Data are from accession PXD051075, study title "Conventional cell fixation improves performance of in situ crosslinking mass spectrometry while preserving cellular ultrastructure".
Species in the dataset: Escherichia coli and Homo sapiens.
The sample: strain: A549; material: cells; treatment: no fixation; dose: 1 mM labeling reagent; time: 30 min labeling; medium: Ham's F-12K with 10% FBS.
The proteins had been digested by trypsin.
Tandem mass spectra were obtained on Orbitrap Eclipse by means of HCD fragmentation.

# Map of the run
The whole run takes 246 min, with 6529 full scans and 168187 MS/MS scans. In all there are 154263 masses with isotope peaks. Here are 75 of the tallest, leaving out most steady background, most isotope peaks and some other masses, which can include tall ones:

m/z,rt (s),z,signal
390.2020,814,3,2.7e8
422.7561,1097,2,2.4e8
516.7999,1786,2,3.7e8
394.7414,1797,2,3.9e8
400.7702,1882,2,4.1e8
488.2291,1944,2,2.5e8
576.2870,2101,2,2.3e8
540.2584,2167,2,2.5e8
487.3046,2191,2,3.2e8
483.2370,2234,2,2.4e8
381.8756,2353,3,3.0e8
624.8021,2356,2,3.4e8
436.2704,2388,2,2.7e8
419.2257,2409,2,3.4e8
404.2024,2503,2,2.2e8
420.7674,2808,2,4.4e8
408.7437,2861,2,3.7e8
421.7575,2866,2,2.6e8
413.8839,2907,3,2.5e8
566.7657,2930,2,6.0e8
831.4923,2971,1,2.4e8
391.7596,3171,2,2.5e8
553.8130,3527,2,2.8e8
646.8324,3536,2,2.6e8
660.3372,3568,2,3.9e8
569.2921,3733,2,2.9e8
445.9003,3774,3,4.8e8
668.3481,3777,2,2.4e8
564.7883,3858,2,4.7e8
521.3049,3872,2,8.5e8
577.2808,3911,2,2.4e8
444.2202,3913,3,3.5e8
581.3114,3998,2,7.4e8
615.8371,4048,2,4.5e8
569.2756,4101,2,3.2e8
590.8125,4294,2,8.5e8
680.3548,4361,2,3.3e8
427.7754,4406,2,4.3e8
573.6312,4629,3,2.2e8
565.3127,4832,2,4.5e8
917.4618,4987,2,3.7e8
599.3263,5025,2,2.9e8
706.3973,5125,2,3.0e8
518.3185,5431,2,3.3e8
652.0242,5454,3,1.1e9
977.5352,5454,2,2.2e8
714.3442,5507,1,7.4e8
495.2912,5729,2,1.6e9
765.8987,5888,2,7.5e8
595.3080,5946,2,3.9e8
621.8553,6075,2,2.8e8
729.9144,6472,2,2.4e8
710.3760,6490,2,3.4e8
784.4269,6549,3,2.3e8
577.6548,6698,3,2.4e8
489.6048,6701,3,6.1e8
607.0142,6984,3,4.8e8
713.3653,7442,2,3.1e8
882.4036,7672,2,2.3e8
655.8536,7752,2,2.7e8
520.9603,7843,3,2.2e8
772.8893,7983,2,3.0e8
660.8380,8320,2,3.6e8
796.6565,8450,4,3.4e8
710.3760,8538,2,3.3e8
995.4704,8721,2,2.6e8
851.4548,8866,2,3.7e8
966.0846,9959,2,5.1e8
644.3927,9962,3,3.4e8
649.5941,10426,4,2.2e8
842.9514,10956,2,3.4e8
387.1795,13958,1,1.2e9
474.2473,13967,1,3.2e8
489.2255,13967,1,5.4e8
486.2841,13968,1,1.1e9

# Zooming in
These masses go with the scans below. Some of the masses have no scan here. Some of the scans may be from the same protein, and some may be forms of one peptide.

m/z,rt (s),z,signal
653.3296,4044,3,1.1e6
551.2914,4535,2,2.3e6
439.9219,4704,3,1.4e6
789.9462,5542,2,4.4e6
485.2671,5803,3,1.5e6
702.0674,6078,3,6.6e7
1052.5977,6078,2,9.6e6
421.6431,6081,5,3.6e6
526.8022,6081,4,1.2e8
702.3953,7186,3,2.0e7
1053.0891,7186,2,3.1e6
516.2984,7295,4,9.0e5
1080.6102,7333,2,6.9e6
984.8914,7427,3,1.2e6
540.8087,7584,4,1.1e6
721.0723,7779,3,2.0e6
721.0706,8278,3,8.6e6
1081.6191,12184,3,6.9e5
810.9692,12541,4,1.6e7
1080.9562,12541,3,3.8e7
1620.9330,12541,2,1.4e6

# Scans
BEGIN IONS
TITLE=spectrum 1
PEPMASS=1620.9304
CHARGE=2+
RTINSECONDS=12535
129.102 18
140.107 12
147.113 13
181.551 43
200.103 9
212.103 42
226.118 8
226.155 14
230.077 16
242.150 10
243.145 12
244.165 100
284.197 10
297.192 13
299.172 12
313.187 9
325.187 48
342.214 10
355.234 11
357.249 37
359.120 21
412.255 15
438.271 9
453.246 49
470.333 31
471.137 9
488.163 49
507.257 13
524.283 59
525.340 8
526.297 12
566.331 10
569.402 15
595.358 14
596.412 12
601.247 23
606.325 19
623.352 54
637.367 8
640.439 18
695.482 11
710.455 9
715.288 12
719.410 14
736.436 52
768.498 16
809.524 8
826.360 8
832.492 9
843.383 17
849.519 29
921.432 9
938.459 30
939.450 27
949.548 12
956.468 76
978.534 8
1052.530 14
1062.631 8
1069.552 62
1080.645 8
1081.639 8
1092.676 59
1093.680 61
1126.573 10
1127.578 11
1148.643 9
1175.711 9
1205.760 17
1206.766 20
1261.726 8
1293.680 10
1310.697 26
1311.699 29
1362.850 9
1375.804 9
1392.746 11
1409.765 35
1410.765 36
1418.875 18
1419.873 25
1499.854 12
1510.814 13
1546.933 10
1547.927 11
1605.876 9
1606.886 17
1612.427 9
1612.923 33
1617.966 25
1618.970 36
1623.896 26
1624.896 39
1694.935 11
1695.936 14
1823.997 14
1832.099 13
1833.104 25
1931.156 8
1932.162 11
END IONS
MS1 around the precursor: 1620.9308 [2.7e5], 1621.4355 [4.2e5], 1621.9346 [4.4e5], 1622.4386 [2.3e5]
Peak assignments: 244.165 [y2], 956.468 [b8], 1069.552 [b9], 1093.680 [y10 isotope], 1092.676 [y10], 524.283 [int(PNIQA)], 623.352 [int(PNIQAV)], 488.163 [b4], 453.246 [int(PNIQ)], 325.187 [int(LPN)], 212.103 [int(PN)], 1624.896 [b14 isotope], 357.249 [y3], 1410.765 [b12 isotope], 1618.970 [y16 isotope], 1409.765 [b12], 1612.923 [prec-17^2 isotope], 470.333 [y4], 938.459 [b8-18], 1311.699 [b11 isotope], 939.450 [b8-17], 1623.896 [b14], 1310.697 [b11], 1617.966 [y16], 1419.873 [y14 isotope], 1833.104 [y18 isotope], 601.247 [b5], 359.120 [b3], 1206.766 [y11 isotope], 1418.875 [y14], 640.439 [y6], 129.102 [y1-18], 1205.760 [y11], 1606.886 [b14-18 isotope], 843.383 [b7], 230.077 [b2], 768.498 [y7], 412.255 [int(IQAV)], 569.402 [y5], 1052.530 [b9-17], 226.155 [y2-18], 1695.936 [b15 isotope], 147.113 [y1], 1510.814 [b13], 1832.099 [y18], 715.288 [b6], 299.172 [int(QAV)], 243.145 [int(NK)], 1694.935 [b15], 1392.746 [b12-17], 355.234 [int(LGK(+56.03))], 1932.162 [y19 isotope], 1127.578 [b10 isotope], 1547.927 [y15 isotope], 284.197 [int(K(+56.03)V)], 1546.933 [y15], 242.150 [int(GK(+56.03))], 1293.680 [b11-17], 1126.573 [b10], 438.271 [int(LPNI)], 1612.427 [prec-17^2], 1605.876 [b14-18], 313.187 [int(IAQ)], 471.137 [b4-17], 200.103 [int(AQ)], 826.360 [b7-17], 1931.156 [y19]
Match: NDEELNKLLGK(+56.03)VTIAQGGVLPNIQAVLLPK - fairly high, 90%
From: Histone H2A type 2-A (H2AC18, Q6FI13) (or a close relative)

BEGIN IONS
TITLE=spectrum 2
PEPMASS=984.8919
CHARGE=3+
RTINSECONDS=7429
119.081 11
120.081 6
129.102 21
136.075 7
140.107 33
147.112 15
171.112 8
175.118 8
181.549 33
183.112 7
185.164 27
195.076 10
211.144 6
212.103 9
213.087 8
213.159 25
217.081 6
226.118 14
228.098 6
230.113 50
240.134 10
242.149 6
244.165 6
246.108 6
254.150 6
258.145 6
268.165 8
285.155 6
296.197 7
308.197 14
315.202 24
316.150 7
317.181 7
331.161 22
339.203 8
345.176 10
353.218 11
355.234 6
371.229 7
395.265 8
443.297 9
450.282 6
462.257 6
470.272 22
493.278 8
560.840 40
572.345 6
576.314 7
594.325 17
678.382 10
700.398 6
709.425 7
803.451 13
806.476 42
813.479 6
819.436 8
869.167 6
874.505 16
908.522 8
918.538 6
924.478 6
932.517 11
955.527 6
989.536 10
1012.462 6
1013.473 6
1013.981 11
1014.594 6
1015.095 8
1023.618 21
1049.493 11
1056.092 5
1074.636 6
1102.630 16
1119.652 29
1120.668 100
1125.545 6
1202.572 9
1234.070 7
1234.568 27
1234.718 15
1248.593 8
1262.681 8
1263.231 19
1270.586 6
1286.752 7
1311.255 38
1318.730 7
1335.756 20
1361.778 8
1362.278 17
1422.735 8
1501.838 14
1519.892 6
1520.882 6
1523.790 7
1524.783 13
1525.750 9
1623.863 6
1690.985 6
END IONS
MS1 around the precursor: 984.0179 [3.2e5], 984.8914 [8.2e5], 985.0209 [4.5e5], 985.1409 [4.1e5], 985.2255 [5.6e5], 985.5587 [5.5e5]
Peak assignments: 1120.668 [y10], 230.113 [b2], 560.840 [y10^2], 1311.255 [y24^2], 315.202 [y3], 331.161 [b3], 129.102 [y1-18], 1023.618 [y9], 1335.756 [y12], 594.325 [int(PPLGQT)], 1362.278 [y25^2 isotope], 874.505 [y24^3], 1234.718 [y11], 147.112 [y1], 308.197 [int(PPL)], 678.382 [int(PPLIQE)], 443.297 [y4], 212.103 [b2-18], 1015.095 [y18^2 isotope], 1262.681 [b12], 493.278 [int(PPLGQ)], 213.087 [b2-17], 339.203 [int(PQL)], 1361.778 [y25^2], 268.165 [int(PLG)], 709.425 [int(PLIQEK)], 1318.730 [y12-17], 700.398 [y6], 572.345 [y5], 924.478 [b9], 813.479 [y7], 1519.892 [y13], 355.234 [int(GLK(+56.03))], 1014.594 [y18^2]
Match: TQTPPLGQTPQLGLK(+56.03)TNPPLIQEKPAK picked at isotope +1 - fairly high, 90%
From: Eukaryotic translation initiation factor 4 gamma 2 (EIF4G2, P78344)

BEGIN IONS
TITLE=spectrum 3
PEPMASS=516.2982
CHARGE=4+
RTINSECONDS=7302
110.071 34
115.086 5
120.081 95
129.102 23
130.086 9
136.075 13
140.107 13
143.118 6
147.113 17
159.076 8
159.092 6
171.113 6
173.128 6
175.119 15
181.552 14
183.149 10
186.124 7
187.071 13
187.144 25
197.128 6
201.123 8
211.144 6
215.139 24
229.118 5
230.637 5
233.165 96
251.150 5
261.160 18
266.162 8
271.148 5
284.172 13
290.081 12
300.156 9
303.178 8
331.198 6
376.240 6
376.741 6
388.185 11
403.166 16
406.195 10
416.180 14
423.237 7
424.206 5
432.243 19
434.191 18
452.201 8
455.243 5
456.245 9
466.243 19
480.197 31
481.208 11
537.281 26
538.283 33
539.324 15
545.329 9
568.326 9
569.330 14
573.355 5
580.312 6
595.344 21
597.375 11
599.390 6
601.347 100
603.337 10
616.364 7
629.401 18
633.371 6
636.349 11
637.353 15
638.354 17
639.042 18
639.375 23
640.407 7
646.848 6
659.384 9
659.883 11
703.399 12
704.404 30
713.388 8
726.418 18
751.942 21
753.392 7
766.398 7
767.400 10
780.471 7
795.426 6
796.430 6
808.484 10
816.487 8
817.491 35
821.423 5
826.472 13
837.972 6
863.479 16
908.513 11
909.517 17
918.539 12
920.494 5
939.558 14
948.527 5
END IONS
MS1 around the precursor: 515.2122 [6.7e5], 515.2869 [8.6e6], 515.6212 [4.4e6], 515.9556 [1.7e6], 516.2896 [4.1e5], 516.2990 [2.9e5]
Peak assignments: 601.347 [y16^3], 233.165 [a2], 120.081 [immonium F], 110.071 [immonium H], 129.102 [y1-18], 639.375 [y17^3 isotope], 751.942 [y13^2], 432.243 [y7^2], 639.042 [y17^3], 261.160 [b2], 726.418 [y6], 147.113 [y1], 863.479 [y7], 539.324 [y14^3], 284.172 [y2], 597.375 [y5], 659.883 [b12-18^2], 808.484 [y14^2], 130.086 [y1-17], 300.156 [int(IGE)], 659.384 [y11^2], 545.329 [y9^2], 266.162 [y2-18], 423.237 [y7-18^2]
Match: FIGELGKLDLIHESILHK - high, 99%
From: Eukaryotic translation initiation factor 4 gamma 2 (EIF4G2, P78344)
Another precursor seems to contribute: LGFHLPLEVAYQR [z=3] - 171.113 [b2], 175.119 [y1], 303.178 [y2], 455.243 [b4], 466.243 [y3], 537.281 [y4], 568.326 [b5], 636.349 [y5]

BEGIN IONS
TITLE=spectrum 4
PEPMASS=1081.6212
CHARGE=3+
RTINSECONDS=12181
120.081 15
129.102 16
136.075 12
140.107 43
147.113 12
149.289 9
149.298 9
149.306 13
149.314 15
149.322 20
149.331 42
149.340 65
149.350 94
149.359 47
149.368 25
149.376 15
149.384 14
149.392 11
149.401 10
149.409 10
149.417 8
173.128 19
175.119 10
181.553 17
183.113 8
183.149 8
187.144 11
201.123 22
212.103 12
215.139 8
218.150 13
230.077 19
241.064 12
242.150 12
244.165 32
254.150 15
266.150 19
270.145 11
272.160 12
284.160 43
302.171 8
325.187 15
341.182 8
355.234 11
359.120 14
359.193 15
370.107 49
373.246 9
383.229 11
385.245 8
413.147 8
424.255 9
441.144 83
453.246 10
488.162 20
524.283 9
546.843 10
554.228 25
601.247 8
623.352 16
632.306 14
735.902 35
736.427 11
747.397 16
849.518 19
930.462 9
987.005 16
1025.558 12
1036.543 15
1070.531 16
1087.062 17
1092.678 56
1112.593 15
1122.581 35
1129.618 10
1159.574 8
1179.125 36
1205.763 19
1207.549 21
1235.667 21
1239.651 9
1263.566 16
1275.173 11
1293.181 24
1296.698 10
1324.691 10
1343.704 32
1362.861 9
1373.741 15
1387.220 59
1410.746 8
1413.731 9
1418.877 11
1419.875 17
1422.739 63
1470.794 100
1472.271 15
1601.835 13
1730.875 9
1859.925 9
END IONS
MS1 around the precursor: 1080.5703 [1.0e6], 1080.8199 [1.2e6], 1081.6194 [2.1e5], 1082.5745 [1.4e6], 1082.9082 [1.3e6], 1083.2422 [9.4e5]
Peak assignments: 1092.678 [y10], 244.165 [y2], 488.162 [b4], 230.077 [b2], 1205.763 [y11], 1419.875 [y14 isotope], 129.102 [y1-18], 747.397 [b13-18^2], 359.120 [b3], 147.113 [y1], 1418.877 [y14], 546.843 [y10^2], 601.247 [b5], 1410.746 [b12]
Match: NDEELN(+0.98)K(+56.03)LLGKVTIAQGGVLPNIQAVLLPK picked at isotope +1 - very low, 35%
From: Histone H2A type 2-A (H2AC18, Q6FI13) (or a close relative), if the peptide is right

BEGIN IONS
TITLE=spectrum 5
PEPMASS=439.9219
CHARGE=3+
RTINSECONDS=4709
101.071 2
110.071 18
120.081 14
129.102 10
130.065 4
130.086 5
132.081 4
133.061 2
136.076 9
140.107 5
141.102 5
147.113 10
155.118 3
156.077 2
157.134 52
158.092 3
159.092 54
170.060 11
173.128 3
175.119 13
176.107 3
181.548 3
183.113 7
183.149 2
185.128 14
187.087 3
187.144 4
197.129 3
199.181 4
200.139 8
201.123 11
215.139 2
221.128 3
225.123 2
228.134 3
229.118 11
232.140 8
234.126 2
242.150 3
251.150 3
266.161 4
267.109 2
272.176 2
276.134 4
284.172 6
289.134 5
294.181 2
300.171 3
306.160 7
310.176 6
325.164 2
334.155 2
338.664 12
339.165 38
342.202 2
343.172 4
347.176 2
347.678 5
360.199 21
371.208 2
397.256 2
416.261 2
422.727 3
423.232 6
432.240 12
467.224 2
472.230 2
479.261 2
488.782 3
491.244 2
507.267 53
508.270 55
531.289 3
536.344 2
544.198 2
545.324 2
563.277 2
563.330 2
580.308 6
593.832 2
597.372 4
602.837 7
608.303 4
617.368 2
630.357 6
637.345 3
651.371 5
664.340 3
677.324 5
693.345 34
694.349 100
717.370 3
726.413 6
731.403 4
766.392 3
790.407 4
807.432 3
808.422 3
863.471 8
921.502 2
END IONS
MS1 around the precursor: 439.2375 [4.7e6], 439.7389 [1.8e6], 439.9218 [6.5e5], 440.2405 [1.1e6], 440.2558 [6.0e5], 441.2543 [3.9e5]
Against scan 3, this peptide measures about 744.42 Da lighter. Recurring here: scan 3's y1, y2, y5, y6, y7, y7^2 and y9^2.
Peak assignments: 110.071 [immonium H], 432.240 [y7^2], 201.123 [a2], 229.118 [b2], 129.102 [y1-18], 147.113 [y1], 863.471 [y7], 602.837 [y10^2], 726.413 [y6], 284.172 [y2], 423.232 [y7-18^2], 130.086 [y1-17], 266.161 [y2-18], 597.372 [y5], 790.407 [b7-18], 808.422 [b7], 488.782 [y8^2], 921.502 [b8], 397.256 [y3], 342.202 [b3], 545.324 [y9^2], 593.832 [y10-18^2]
Match: LDLIHESILHK - fairly high, 90%
From: Eukaryotic translation initiation factor 4 gamma 2 (EIF4G2, P78344)
Another precursor seems to contribute: ALWFQGR [z=2] - 175.119 [y1], 185.128 [b2], 232.140 [y2], 360.199 [y3], 371.208 [b3], 507.267 [y4], 693.345 [y5]

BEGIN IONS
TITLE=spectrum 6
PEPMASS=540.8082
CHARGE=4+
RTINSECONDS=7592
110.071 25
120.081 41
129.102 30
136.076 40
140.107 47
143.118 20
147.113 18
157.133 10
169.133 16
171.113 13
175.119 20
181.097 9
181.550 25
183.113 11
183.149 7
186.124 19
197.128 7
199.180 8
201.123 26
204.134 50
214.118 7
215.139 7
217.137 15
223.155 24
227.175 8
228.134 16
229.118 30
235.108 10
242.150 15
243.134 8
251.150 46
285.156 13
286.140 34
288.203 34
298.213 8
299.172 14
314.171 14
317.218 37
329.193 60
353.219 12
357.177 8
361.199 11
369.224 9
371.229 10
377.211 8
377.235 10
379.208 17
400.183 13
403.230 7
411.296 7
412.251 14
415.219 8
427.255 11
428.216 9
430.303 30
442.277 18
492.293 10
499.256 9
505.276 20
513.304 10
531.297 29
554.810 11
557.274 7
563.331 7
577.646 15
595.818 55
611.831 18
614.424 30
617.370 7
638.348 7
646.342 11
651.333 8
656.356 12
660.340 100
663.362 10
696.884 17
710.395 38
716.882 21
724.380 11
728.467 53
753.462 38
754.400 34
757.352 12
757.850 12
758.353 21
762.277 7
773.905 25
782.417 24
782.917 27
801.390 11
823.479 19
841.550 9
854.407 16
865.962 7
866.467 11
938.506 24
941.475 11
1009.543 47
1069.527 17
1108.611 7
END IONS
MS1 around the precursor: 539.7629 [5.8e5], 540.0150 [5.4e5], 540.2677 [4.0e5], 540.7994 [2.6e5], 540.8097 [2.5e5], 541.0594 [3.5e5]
Peak assignments: 660.340 [b11^2], 595.818 [b10^2], 728.467 [y6], 204.134 [y2], 251.150 [b2], 317.218 [y3], 129.102 [y1-18], 430.303 [y4], 614.424 [y5], 531.297 [b9^2], 110.071 [immonium H], 773.905 [b13^2], 223.155 [a2], 716.882 [b12^2], 186.124 [y2-18], 147.113 [y1], 379.208 [b3], 577.646 [b14^3], 361.199 [b3-18], 866.467 [b14^2 isotope], 492.293 [b4], 841.550 [y7], 651.333 [b11-18^2], 298.213 [int(LAI)], 357.177 [int(ELN)], 563.331 [b5], 411.296 [int(K(+56.03)LL)], 865.962 [b14^2]
Match: HLQLAIRNDEELNK(+56.03)LLGK - fairly high, 90%
From: Histone H2A type 2-A (H2AC18, Q6FI13) (or a close relative)

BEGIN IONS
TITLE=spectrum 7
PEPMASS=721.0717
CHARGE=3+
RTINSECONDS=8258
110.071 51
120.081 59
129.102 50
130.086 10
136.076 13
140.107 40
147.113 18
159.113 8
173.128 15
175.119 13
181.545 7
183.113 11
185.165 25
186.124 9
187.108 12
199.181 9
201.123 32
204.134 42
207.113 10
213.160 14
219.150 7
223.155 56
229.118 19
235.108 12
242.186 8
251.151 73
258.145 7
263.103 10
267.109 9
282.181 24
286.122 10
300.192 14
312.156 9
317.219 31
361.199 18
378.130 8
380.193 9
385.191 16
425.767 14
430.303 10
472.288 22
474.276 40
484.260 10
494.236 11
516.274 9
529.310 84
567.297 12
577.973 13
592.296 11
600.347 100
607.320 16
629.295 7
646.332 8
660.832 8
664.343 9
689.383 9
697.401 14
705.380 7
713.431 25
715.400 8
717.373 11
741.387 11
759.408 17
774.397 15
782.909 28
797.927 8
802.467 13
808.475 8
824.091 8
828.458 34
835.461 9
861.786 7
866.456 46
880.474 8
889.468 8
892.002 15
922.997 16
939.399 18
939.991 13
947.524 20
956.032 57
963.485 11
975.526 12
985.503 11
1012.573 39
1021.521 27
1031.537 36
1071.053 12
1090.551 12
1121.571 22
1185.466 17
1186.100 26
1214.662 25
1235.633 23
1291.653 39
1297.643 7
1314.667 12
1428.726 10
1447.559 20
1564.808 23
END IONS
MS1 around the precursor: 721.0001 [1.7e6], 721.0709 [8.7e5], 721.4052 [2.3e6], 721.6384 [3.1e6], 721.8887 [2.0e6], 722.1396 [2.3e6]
Peak assignments: 251.151 [b2], 956.032 [y16^2], 223.155 [a2], 110.071 [immonium H], 129.102 [y1-18], 866.456 [b14^2], 204.134 [y2], 474.276 [b4-18], 1012.573 [y17^2], 317.219 [y3], 947.524 [y16-17^2], 147.113 [y1], 361.199 [b3-18], 922.997 [b15^2], 892.002 [y15^2], 300.192 [y3-17], 187.108 [y2-17], 430.303 [y4], 130.086 [y1-17], 835.461 [y14^2], 186.124 [y2-18], 715.400 [prec-17^3], 159.113 [y3^2]
Match: HLQLAIRNDEELNK(+57.02)LLGK - very low, 25%; else HLQLAIRND(+57.02)EELNKLLGK - very low, 5%
These differ only in where the modification sits.
From: Histone H2A type 2-A (H2AC18, Q6FI13) (or a close relative), if the peptide is right

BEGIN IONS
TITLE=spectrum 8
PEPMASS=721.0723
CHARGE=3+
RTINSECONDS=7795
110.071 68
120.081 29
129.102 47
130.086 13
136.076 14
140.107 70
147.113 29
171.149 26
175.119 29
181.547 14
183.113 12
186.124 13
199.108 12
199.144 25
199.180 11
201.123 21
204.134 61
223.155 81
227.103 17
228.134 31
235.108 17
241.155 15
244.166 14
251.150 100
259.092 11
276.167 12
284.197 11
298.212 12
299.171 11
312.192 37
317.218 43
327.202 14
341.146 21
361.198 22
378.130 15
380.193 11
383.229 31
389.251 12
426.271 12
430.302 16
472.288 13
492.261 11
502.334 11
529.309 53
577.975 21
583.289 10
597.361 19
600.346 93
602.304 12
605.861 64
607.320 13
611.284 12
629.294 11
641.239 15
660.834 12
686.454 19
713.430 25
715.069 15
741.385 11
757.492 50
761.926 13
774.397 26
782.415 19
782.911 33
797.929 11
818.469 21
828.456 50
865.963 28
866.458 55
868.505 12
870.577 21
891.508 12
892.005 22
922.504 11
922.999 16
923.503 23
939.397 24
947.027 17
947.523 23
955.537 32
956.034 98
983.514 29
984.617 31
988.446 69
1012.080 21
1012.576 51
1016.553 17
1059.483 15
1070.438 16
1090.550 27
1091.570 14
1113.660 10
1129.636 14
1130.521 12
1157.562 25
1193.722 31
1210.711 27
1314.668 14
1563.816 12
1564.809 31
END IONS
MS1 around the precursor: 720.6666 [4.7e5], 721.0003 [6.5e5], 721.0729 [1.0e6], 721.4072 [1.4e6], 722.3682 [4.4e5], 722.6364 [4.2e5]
Peak assignments: 251.150 [b2], 956.034 [y16^2], 223.155 [a2], 110.071 [immonium H], 204.134 [y2], 866.458 [b14^2], 1012.576 [y17^2], 129.102 [y1-18], 317.218 [y3], 147.113 [y1], 947.523 [y16-17^2], 923.503 [b15^2 isotope], 361.198 [b3-18], 892.005 [y15^2], 947.027 [y16-18^2], 922.999 [b15^2], 430.302 [y4], 715.069 [prec-18^3], 186.124 [y2-18], 130.086 [y1-17], 298.212 [int(LAI)], 426.271 [int(LQLA)], 284.197 [int(LLG)]
Match: HLQLAIRNDEELNK(+57.02)LLGK - very low, 25%
From: Histone H2A type 2-A (H2AC18, Q6FI13) (or a close relative), if the peptide is right

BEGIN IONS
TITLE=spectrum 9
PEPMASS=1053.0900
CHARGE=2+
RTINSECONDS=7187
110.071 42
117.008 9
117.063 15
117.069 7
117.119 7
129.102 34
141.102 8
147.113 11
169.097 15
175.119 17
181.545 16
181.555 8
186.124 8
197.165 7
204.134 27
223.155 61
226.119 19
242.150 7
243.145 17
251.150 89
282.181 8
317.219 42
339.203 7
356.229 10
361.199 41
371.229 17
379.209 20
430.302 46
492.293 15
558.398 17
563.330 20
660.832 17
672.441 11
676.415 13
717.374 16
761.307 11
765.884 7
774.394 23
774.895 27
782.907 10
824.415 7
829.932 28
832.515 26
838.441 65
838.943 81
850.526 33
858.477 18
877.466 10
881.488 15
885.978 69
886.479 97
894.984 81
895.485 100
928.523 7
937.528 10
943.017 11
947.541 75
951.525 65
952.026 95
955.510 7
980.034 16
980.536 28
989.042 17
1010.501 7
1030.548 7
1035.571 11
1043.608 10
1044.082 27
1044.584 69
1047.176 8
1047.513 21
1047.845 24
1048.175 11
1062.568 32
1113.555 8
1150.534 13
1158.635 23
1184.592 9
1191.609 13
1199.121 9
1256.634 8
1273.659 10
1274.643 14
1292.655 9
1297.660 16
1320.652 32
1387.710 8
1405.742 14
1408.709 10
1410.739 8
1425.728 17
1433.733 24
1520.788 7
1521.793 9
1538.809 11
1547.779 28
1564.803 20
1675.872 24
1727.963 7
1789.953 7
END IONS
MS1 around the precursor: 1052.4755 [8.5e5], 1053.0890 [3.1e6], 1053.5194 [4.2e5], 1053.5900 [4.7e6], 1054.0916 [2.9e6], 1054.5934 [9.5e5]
Relative to scan 6, this peptide measures about 55.04 Da lighter. Recurring here: scan 6's b2, b3, b4, b5, y1, y2, y3 and y4. Shifted by that mass, divided by the ion's charge: that scan's b14^2 to 838.441.
Peak assignments: 895.485 [b15^2 isotope], 886.479 [b15-17^2], 952.026 [b16^2 isotope], 251.150 [b2], 894.984 [b15^2], 838.943 [b14^2 isotope], 947.541 [b8], 885.978 [b15-18^2], 1044.584 [prec-17^2], 838.441 [b14^2], 951.525 [b16^2], 223.155 [a2], 430.302 [y4], 317.219 [y3], 110.071 [immonium H], 361.199 [b3-18], 129.102 [y1-18], 1062.568 [b9], 1320.652 [b11], 980.536 [b17^2 isotope], 829.932 [b14-17^2], 1547.779 [b13], 1044.082 [prec-18^2], 774.895 [b13^2 isotope], 204.134 [y2], 832.515 [b7], 1675.872 [b14], 1433.733 [b12], 774.394 [b13^2], 1158.635 [y10], 379.209 [b3], 563.330 [b5], 660.832 [b11^2], 558.398 [y5], 243.145 [int(NK)], 980.034 [b17^2], 717.374 [b12^2], 492.293 [b4], 1405.742 [a12], 676.415 [b6], 1191.609 [b10], 943.017 [b16-17^2], 672.441 [y6], 147.113 [y1], 1273.659 [y11], 1043.608 [y9], 356.229 [int(LNK)], 1292.655 [a11], 186.124 [y2-18], 1256.634 [y11-17], 242.150 [int(LQ)], 765.884 [b13-17^2]
Match: HLQLAIRN(+0.98)DEELNKLLGK - high, 99%
From: Histone H2A type 2-A (H2AC18, Q6FI13) (or a close relative)

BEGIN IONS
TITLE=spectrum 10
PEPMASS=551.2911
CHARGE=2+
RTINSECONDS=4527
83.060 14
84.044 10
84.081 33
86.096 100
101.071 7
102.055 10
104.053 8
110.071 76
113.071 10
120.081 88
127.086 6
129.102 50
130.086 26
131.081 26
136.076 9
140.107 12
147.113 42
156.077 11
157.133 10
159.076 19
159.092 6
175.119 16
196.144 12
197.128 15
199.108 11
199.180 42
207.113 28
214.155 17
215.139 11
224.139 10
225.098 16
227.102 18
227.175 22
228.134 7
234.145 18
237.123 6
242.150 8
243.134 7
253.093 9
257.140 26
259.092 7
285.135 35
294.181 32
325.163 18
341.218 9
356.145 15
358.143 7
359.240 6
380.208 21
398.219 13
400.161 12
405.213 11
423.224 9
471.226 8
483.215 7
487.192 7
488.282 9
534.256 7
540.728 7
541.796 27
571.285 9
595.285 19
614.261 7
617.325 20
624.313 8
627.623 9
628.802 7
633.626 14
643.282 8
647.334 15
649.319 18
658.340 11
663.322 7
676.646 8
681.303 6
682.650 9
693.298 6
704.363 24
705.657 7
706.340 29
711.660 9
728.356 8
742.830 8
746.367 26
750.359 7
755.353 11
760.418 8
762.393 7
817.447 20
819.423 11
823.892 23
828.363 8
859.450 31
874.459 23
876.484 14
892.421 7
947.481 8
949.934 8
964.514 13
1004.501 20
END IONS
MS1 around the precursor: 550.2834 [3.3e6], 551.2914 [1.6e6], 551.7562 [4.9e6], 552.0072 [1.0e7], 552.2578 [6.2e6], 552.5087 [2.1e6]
Peak assignments: 86.096 [immonium L/I], 120.081 [immonium F], 110.071 [immonium H], 129.102 [y1-18], 147.113 [y1], 285.135 [b2], 84.081 [immonium K-17], 130.086 [y1-17], 257.140 [a2], 704.363 [y6], 380.208 [b3-18], 817.447 [y7], 234.145 [y2], 398.219 [b3], 964.514 [y8], 755.353 [b6], 102.055 [immonium E], 84.044 [immonium E-18], 624.313 [b5], 104.053 [immonium M], 947.481 [y8-17], 471.226 [int(LPEM)], 358.143 [int(PEM)]
Match: HFLPEMLSK - high, 99%
From: Eukaryotic translation initiation factor 4 gamma 2 (EIF4G2, P78344)
Another precursor seems to contribute: QLLEEELAR [z=2] - 175.119 [y1], 242.150 [b2], 359.240 [y3], 488.282 [y4], 617.325 [y5], 746.367 [y6], 859.450 [y7]

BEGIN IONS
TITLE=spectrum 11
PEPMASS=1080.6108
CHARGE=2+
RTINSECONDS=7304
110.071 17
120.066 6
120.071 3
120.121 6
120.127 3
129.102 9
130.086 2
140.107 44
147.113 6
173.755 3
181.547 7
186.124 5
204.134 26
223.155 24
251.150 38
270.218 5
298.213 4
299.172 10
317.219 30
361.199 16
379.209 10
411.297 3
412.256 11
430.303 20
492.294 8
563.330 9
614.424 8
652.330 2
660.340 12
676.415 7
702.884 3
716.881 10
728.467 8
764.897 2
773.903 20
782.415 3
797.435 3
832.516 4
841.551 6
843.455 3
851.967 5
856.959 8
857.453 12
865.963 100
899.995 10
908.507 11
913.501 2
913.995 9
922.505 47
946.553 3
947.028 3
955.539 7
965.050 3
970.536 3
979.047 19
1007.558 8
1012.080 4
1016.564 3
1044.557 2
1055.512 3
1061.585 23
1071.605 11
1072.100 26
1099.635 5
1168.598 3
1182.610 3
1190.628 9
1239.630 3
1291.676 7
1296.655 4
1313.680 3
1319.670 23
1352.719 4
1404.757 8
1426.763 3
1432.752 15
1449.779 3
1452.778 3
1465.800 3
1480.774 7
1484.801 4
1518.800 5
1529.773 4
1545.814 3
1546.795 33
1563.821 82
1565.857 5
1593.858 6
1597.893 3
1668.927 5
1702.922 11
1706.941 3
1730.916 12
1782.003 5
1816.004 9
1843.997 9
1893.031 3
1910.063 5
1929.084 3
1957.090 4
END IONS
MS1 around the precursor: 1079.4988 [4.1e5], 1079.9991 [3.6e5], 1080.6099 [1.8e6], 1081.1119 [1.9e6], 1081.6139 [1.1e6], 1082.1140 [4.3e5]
The same neutral mass as scan 6, in a different charge state, but 5 min earlier. The peaks in common include that scan's b14^2, y1, y2, y3, y4, y5, y6 and y7.
Peak assignments: 865.963 [b14^2], 922.505 [b15^2], 251.150 [b2], 1546.795 [b13], 317.219 [y3], 204.134 [y2], 1072.100 [prec-17^2], 223.155 [a2], 1061.585 [b9], 1319.670 [b11], 773.903 [b13^2], 430.303 [y4], 979.047 [b16^2], 110.071 [immonium H], 361.199 [b3-18], 1432.752 [b12], 1730.916 [b14], 857.453 [b14-17^2], 660.340 [b11^2], 1702.922 [a14], 412.256 [int(LNK(+56.03))], 1071.605 [prec-18^2], 299.172 [int(NK(+56.03))], 716.881 [b12^2], 379.209 [b3], 913.995 [b15-17^2], 1190.628 [b10], 129.102 [y1-18], 563.330 [b5], 1843.997 [b15], 1816.004 [a15], 1007.558 [b17^2], 856.959 [b14-18^2], 614.424 [y5], 728.467 [y6], 492.294 [b4], 1404.757 [a12], 676.415 [b6], 955.539 [y16^2], 1291.676 [a11], 147.113 [y1], 841.551 [y7], 1099.635 [y9], 1782.003 [y15], 270.218 [int(K(+56.03)L-28)], 186.124 [y2-18], 1668.927 [y14], 1518.800 [a13], 1910.063 [y16], 1484.801 [y12], 1012.080 [y17^2], 832.516 [b7], 298.213 [int(K(+56.03)L)], 1529.773 [b13-17], 1957.090 [b16], 1929.084 [a16], 946.553 [b8], 1597.893 [y13], 947.028 [y16-17^2], 411.297 [int(K(+56.03)LL)], 970.536 [b16-17^2], 1893.031 [y16-17], 913.501 [b15-18^2], 130.086 [y1-17], 1044.557 [b9-17], 764.897 [b13-18^2]
Match: HLQLAIRNDEELNK(+56.03)LLGK - fairly high, 90%
From: Histone H2A type 2-A (H2AC18, Q6FI13) (or a close relative)

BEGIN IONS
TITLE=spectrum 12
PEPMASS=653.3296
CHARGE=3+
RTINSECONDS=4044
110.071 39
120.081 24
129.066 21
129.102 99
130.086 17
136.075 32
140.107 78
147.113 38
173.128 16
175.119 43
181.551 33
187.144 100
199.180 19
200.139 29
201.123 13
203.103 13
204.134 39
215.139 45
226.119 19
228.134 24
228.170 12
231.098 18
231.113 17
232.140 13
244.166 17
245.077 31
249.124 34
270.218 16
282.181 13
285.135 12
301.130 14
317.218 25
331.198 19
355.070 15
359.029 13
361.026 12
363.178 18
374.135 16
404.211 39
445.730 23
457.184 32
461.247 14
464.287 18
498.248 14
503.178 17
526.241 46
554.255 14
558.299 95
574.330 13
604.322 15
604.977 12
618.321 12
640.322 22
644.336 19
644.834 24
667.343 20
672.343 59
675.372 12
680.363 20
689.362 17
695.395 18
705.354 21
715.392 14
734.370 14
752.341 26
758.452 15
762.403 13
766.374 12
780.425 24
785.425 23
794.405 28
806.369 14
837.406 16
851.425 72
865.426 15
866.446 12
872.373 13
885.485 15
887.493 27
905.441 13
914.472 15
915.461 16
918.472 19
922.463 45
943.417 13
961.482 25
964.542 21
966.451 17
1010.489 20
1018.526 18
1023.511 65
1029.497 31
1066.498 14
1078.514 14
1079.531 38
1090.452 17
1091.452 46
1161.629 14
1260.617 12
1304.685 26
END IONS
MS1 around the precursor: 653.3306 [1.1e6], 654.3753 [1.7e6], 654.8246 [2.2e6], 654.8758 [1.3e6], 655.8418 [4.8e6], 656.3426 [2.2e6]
Peak assignments: 129.102 [y1-18], 851.425 [y8], 1023.511 [y10], 526.241 [int(PQHY)], 922.463 [y9], 204.134 [y2], 110.071 [immonium H], 147.113 [y1], 136.075 [immonium Y], 794.405 [y7], 1304.685 [y12], 317.218 [y3], 120.081 [immonium F], 644.834 [y12-17^2 isotope], 129.066 [b2], 680.363 [y6], 226.119 [b3], 644.336 [y12-17^2], 464.287 [y4], 363.178 [int(PQH)], 130.086 [y1-17], 915.461 [y16^2], 604.322 [y11^2], 905.441 [y9-17], 1260.617 [b12-18]
Match: GAPQHYPK(+56.03)TAGNSEFLGK - fairly high, 85%
From: Eukaryotic translation initiation factor 4 gamma 2 (EIF4G2, P78344)

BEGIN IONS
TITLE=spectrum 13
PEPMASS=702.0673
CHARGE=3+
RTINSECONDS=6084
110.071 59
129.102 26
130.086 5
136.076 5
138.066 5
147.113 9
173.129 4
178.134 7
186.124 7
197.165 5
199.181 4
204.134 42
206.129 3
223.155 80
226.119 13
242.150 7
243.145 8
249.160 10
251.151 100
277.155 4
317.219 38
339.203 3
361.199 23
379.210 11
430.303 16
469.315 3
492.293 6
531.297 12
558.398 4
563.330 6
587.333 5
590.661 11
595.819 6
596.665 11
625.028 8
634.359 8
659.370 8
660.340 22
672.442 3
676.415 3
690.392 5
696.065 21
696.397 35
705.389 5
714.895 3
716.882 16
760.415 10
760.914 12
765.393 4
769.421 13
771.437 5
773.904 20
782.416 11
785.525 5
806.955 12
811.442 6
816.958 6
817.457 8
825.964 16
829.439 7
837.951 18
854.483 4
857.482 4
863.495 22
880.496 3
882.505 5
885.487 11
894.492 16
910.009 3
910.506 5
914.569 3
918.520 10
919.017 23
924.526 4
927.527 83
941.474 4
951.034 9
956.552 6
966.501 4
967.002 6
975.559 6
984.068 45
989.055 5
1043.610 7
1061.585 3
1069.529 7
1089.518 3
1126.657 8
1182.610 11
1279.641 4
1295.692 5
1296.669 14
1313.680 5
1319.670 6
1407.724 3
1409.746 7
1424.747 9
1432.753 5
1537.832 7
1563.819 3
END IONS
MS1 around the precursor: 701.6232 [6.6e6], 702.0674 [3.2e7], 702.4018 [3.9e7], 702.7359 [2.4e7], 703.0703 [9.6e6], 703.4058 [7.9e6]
Against scan 9, this peptide measures about 0.99 Da lighter. The peaks in common include that scan's b6, y1, y2, y3, y4, y5, y6 and y9. Moved by the same mass, divided by the ion's charge: that scan's b9 to 1061.585, b11 to 1319.670, b11^2 to 660.340, b12 to 1432.753, b12^2 to 716.882.
Peak assignments: 251.151 [b2], 927.527 [y16^2], 223.155 [a2], 110.071 [immonium H], 984.068 [y17^2], 204.134 [y2], 317.219 [y3], 696.397 [prec-17^3], 129.102 [y1-18], 361.199 [b3-18], 919.017 [y16-17^2], 660.340 [b11^2], 863.495 [y15^2], 696.065 [prec-18^3], 773.904 [b13^2], 837.951 [b14^2], 716.882 [b12^2], 894.492 [b15^2], 430.303 [y4], 531.297 [b9^2], 806.955 [y14^2], 885.487 [b15-18^2], 379.210 [b3], 918.520 [y16-18^2], 147.113 [y1], 951.034 [b16^2], 243.145 [int(NK)], 829.439 [b14-17^2], 186.124 [y2-18], 1043.610 [y9], 242.150 [int(LQ)], 492.293 [b4], 595.819 [b10^2], 975.559 [y17-17^2], 1319.670 [b11], 563.330 [b5], 1432.753 [b12], 130.086 [y1-17], 771.437 [y13^2], 785.525 [y7], 558.398 [y5], 765.393 [b13-17^2], 1061.585 [b9], 469.315 [int(LNKL)], 672.442 [y6], 676.415 [b6], 714.895 [y12^2], 914.569 [y8]
Match: HLQLAIRNDEELNKLLGK - high, 99%
From: Histone H2A type 2-A (H2AC18, Q6FI13) (or a close relative)

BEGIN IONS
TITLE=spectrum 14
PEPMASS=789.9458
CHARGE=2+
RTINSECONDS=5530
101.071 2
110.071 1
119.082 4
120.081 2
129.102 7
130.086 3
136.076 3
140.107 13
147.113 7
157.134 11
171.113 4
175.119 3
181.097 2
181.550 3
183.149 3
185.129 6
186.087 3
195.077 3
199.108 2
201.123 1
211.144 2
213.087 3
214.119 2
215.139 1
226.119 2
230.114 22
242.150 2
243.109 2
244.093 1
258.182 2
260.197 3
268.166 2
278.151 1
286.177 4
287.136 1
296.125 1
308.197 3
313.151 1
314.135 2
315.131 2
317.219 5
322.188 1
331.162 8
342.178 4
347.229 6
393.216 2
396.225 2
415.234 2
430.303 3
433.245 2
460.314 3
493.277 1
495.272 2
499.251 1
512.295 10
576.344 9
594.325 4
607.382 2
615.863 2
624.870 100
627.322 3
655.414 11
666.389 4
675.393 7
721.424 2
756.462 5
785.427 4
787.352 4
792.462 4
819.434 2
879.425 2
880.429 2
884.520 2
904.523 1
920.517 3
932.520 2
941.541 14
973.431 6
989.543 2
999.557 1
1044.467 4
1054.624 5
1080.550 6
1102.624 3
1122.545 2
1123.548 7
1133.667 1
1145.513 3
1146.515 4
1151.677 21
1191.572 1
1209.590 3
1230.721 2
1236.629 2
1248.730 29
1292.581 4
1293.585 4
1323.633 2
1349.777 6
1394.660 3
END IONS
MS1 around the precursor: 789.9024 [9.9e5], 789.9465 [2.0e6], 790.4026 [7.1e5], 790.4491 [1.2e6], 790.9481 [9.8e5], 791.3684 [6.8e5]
Peak assignments: 624.870 [y12^2], 1248.730 [y12], 230.114 [b2], 1151.677 [y11], 941.541 [y9], 655.414 [y6], 576.344 [y11^2], 331.162 [b3], 675.393 [y13^2], 129.102 [y1-18], 147.113 [y1], 1349.777 [y13], 1054.624 [y10], 756.462 [y7], 317.219 [y3], 171.113 [int(LG)], 594.325 [int(PPLGQT)], 666.389 [y13-18^2], 308.197 [int(PPL)], 260.197 [y2], 130.086 [y1-17], 213.087 [b2-17], 186.087 [int(GQ)], 183.149 [int(PL-28)], 430.303 [y4], 199.108 [int(TP)], 268.166 [int(PLG)], 242.150 [int(QL)], 884.520 [y8], 101.071 [immonium Q], 181.097 [int(TP-18)], 211.144 [int(PL)], 396.225 [int(PLGQ)], 615.863 [y12-18^2], 314.135 [b3-17], 1230.721 [y12-18], 226.119 [int(PQ)], 493.277 [int(PPLGQ)], 313.151 [b3-18], 1133.667 [y11-18], 287.136 [int(GQT)]
Match: TQTPPLGQTPQLGLK - high, 99%
From: Eukaryotic translation initiation factor 4 gamma 2 (EIF4G2, P78344)
Another precursor seems to contribute: AIANEC(+57.02)QANFISIK [z=2] - 185.129 [b2], 347.229 [y3], 460.314 [y4], 499.251 [b5], 607.382 [y5], 721.424 [y6], 792.462 [y7], 920.517 [y8], 1080.550 [y9], 1209.590 [y10], 1323.633 [y11]

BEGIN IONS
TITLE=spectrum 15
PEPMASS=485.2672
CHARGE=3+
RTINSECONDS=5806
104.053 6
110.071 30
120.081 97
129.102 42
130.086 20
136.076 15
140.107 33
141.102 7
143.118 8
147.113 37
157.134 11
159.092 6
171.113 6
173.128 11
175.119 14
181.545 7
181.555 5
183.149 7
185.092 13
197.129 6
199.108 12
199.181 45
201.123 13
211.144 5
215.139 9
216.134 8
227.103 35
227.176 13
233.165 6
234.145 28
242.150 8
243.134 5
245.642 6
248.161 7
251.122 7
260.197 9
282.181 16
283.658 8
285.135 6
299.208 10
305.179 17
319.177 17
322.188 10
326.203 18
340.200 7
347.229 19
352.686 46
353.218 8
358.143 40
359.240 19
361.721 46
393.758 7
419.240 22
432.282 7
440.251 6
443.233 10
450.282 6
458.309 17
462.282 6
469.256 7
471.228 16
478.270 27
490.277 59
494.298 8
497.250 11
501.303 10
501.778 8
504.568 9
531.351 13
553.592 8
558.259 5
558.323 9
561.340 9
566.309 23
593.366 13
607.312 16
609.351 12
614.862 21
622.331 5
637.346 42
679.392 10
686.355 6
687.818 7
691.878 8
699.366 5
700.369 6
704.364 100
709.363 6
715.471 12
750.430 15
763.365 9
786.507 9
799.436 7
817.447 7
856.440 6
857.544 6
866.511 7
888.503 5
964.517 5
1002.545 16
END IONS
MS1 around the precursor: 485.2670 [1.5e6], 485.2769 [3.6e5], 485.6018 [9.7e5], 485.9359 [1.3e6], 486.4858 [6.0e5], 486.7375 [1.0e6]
Compared with scan 10, this peptide measures about 352.21 Da heavier. The peaks in common include that scan's y1, y2, y6, y7 and y8. Shifted by that mass: that scan's b2 to 637.346 (b5 here), b3 to 750.430 (b6 here).
Peak assignments: 704.364 [y6], 120.081 [immonium F], 490.277 [b4], 352.686 [y6^2], 129.102 [y1-18], 637.346 [b5], 358.143 [int(PEM)], 147.113 [y1], 110.071 [immonium H], 234.145 [y2], 478.270 [y4], 566.309 [int(PK(+56.03)HF)], 419.240 [int(PK(+56.03)H)], 130.086 [y1-17], 347.229 [y3], 319.177 [b5^2], 607.312 [y5], 471.228 [int(LPEM)], 750.430 [b6], 609.351 [a5], 679.392 [int(PK(+56.03)HFL)], 353.218 [b3], 691.878 [y11^2], 216.134 [y2-18], 141.102 [a2], 817.447 [y7], 469.256 [int(K(+56.03)HF)], 799.436 [y7-18], 686.355 [y6-18], 104.053 [immonium M], 462.282 [a4], 245.642 [b4^2], 558.259 [int(PEMLS)], 964.517 [y8]
Match: APK(+56.03)HFLPEMLSK - medium, 80%
From: Eukaryotic translation initiation factor 4 gamma 2 (EIF4G2, P78344), if the peptide is right

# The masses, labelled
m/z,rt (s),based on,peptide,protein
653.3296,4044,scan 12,GAPQHYPK(+56.03)TAGNSEFLGK,EIF4G2
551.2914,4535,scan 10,HFLPEMLSK,EIF4G2
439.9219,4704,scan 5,LDLIHESILHK,EIF4G2
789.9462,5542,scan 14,TQTPPLGQTPQLGLK,EIF4G2
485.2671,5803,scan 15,APK(+56.03)HFLPEMLSK (uncertain),"EIF4G2, if the peptide is right"
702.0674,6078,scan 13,HLQLAIRNDEELNKLLGK,H2AC18 (or a close relative)
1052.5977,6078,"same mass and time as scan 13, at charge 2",HLQLAIRNDEELNKLLGK,H2AC18 (or a close relative)
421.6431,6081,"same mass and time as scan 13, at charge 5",HLQLAIRNDEELNKLLGK,H2AC18 (or a close relative)
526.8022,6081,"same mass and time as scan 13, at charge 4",HLQLAIRNDEELNKLLGK,H2AC18 (or a close relative)
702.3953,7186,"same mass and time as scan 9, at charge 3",HLQLAIRN(+0.98)DEELNKLLGK,H2AC18 (or a close relative)
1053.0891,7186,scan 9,HLQLAIRN(+0.98)DEELNKLLGK,H2AC18 (or a close relative)
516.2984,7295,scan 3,FIGELGKLDLIHESILHK,EIF4G2
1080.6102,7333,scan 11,HLQLAIRNDEELNK(+56.03)LLGK,H2AC18 (or a close relative)
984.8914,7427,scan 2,TQTPPLGQTPQLGLK(+56.03)TNPPLIQEKPAK picked at isotope +1,EIF4G2
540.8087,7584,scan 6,HLQLAIRNDEELNK(+56.03)LLGK,H2AC18 (or a close relative)
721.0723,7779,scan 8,HLQLAIRNDEELNK(+57.02)LLGK (only a guess),"H2AC18 (or a close relative), if the peptide is right"
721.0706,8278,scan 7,HLQLAIRNDEELNK(+57.02)LLGK (only a guess),"H2AC18 (or a close relative), if the peptide is right"
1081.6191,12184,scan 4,NDEELN(+0.98)K(+56.03)LLGKVTIAQGGVLPNIQAVLLPK picked at isotope +1 (only a guess),"H2AC18 (or a close relative), if the peptide is right"
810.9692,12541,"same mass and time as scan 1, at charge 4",NDEELNKLLGK(+56.03)VTIAQGGVLPNIQAVLLPK,H2AC18 (or a close relative)
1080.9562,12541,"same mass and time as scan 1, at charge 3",NDEELNKLLGK(+56.03)VTIAQGGVLPNIQAVLLPK,H2AC18 (or a close relative)
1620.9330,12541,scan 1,NDEELNKLLGK(+56.03)VTIAQGGVLPNIQAVLLPK,H2AC18 (or a close relative)

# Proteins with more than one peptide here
- Scans 1, 6, 9, 11 and 13: 2 peptides of Histone H2A type 2-A (H2AC18, Q6FI13). These scans cover residues 83-119 of its 130 residues. Each could also come from a close relative. Scans 4, 7 and 8 may belong here too.
- Scans 2, 3, 5, 10, 12 and 14: 6 peptides of Eukaryotic translation initiation factor 4 gamma 2 (EIF4G2, P78344). These scans cover residues 24-41, 213-230, 506-532 and 576-584 of its 907 residues. Scan 15 may belong here too.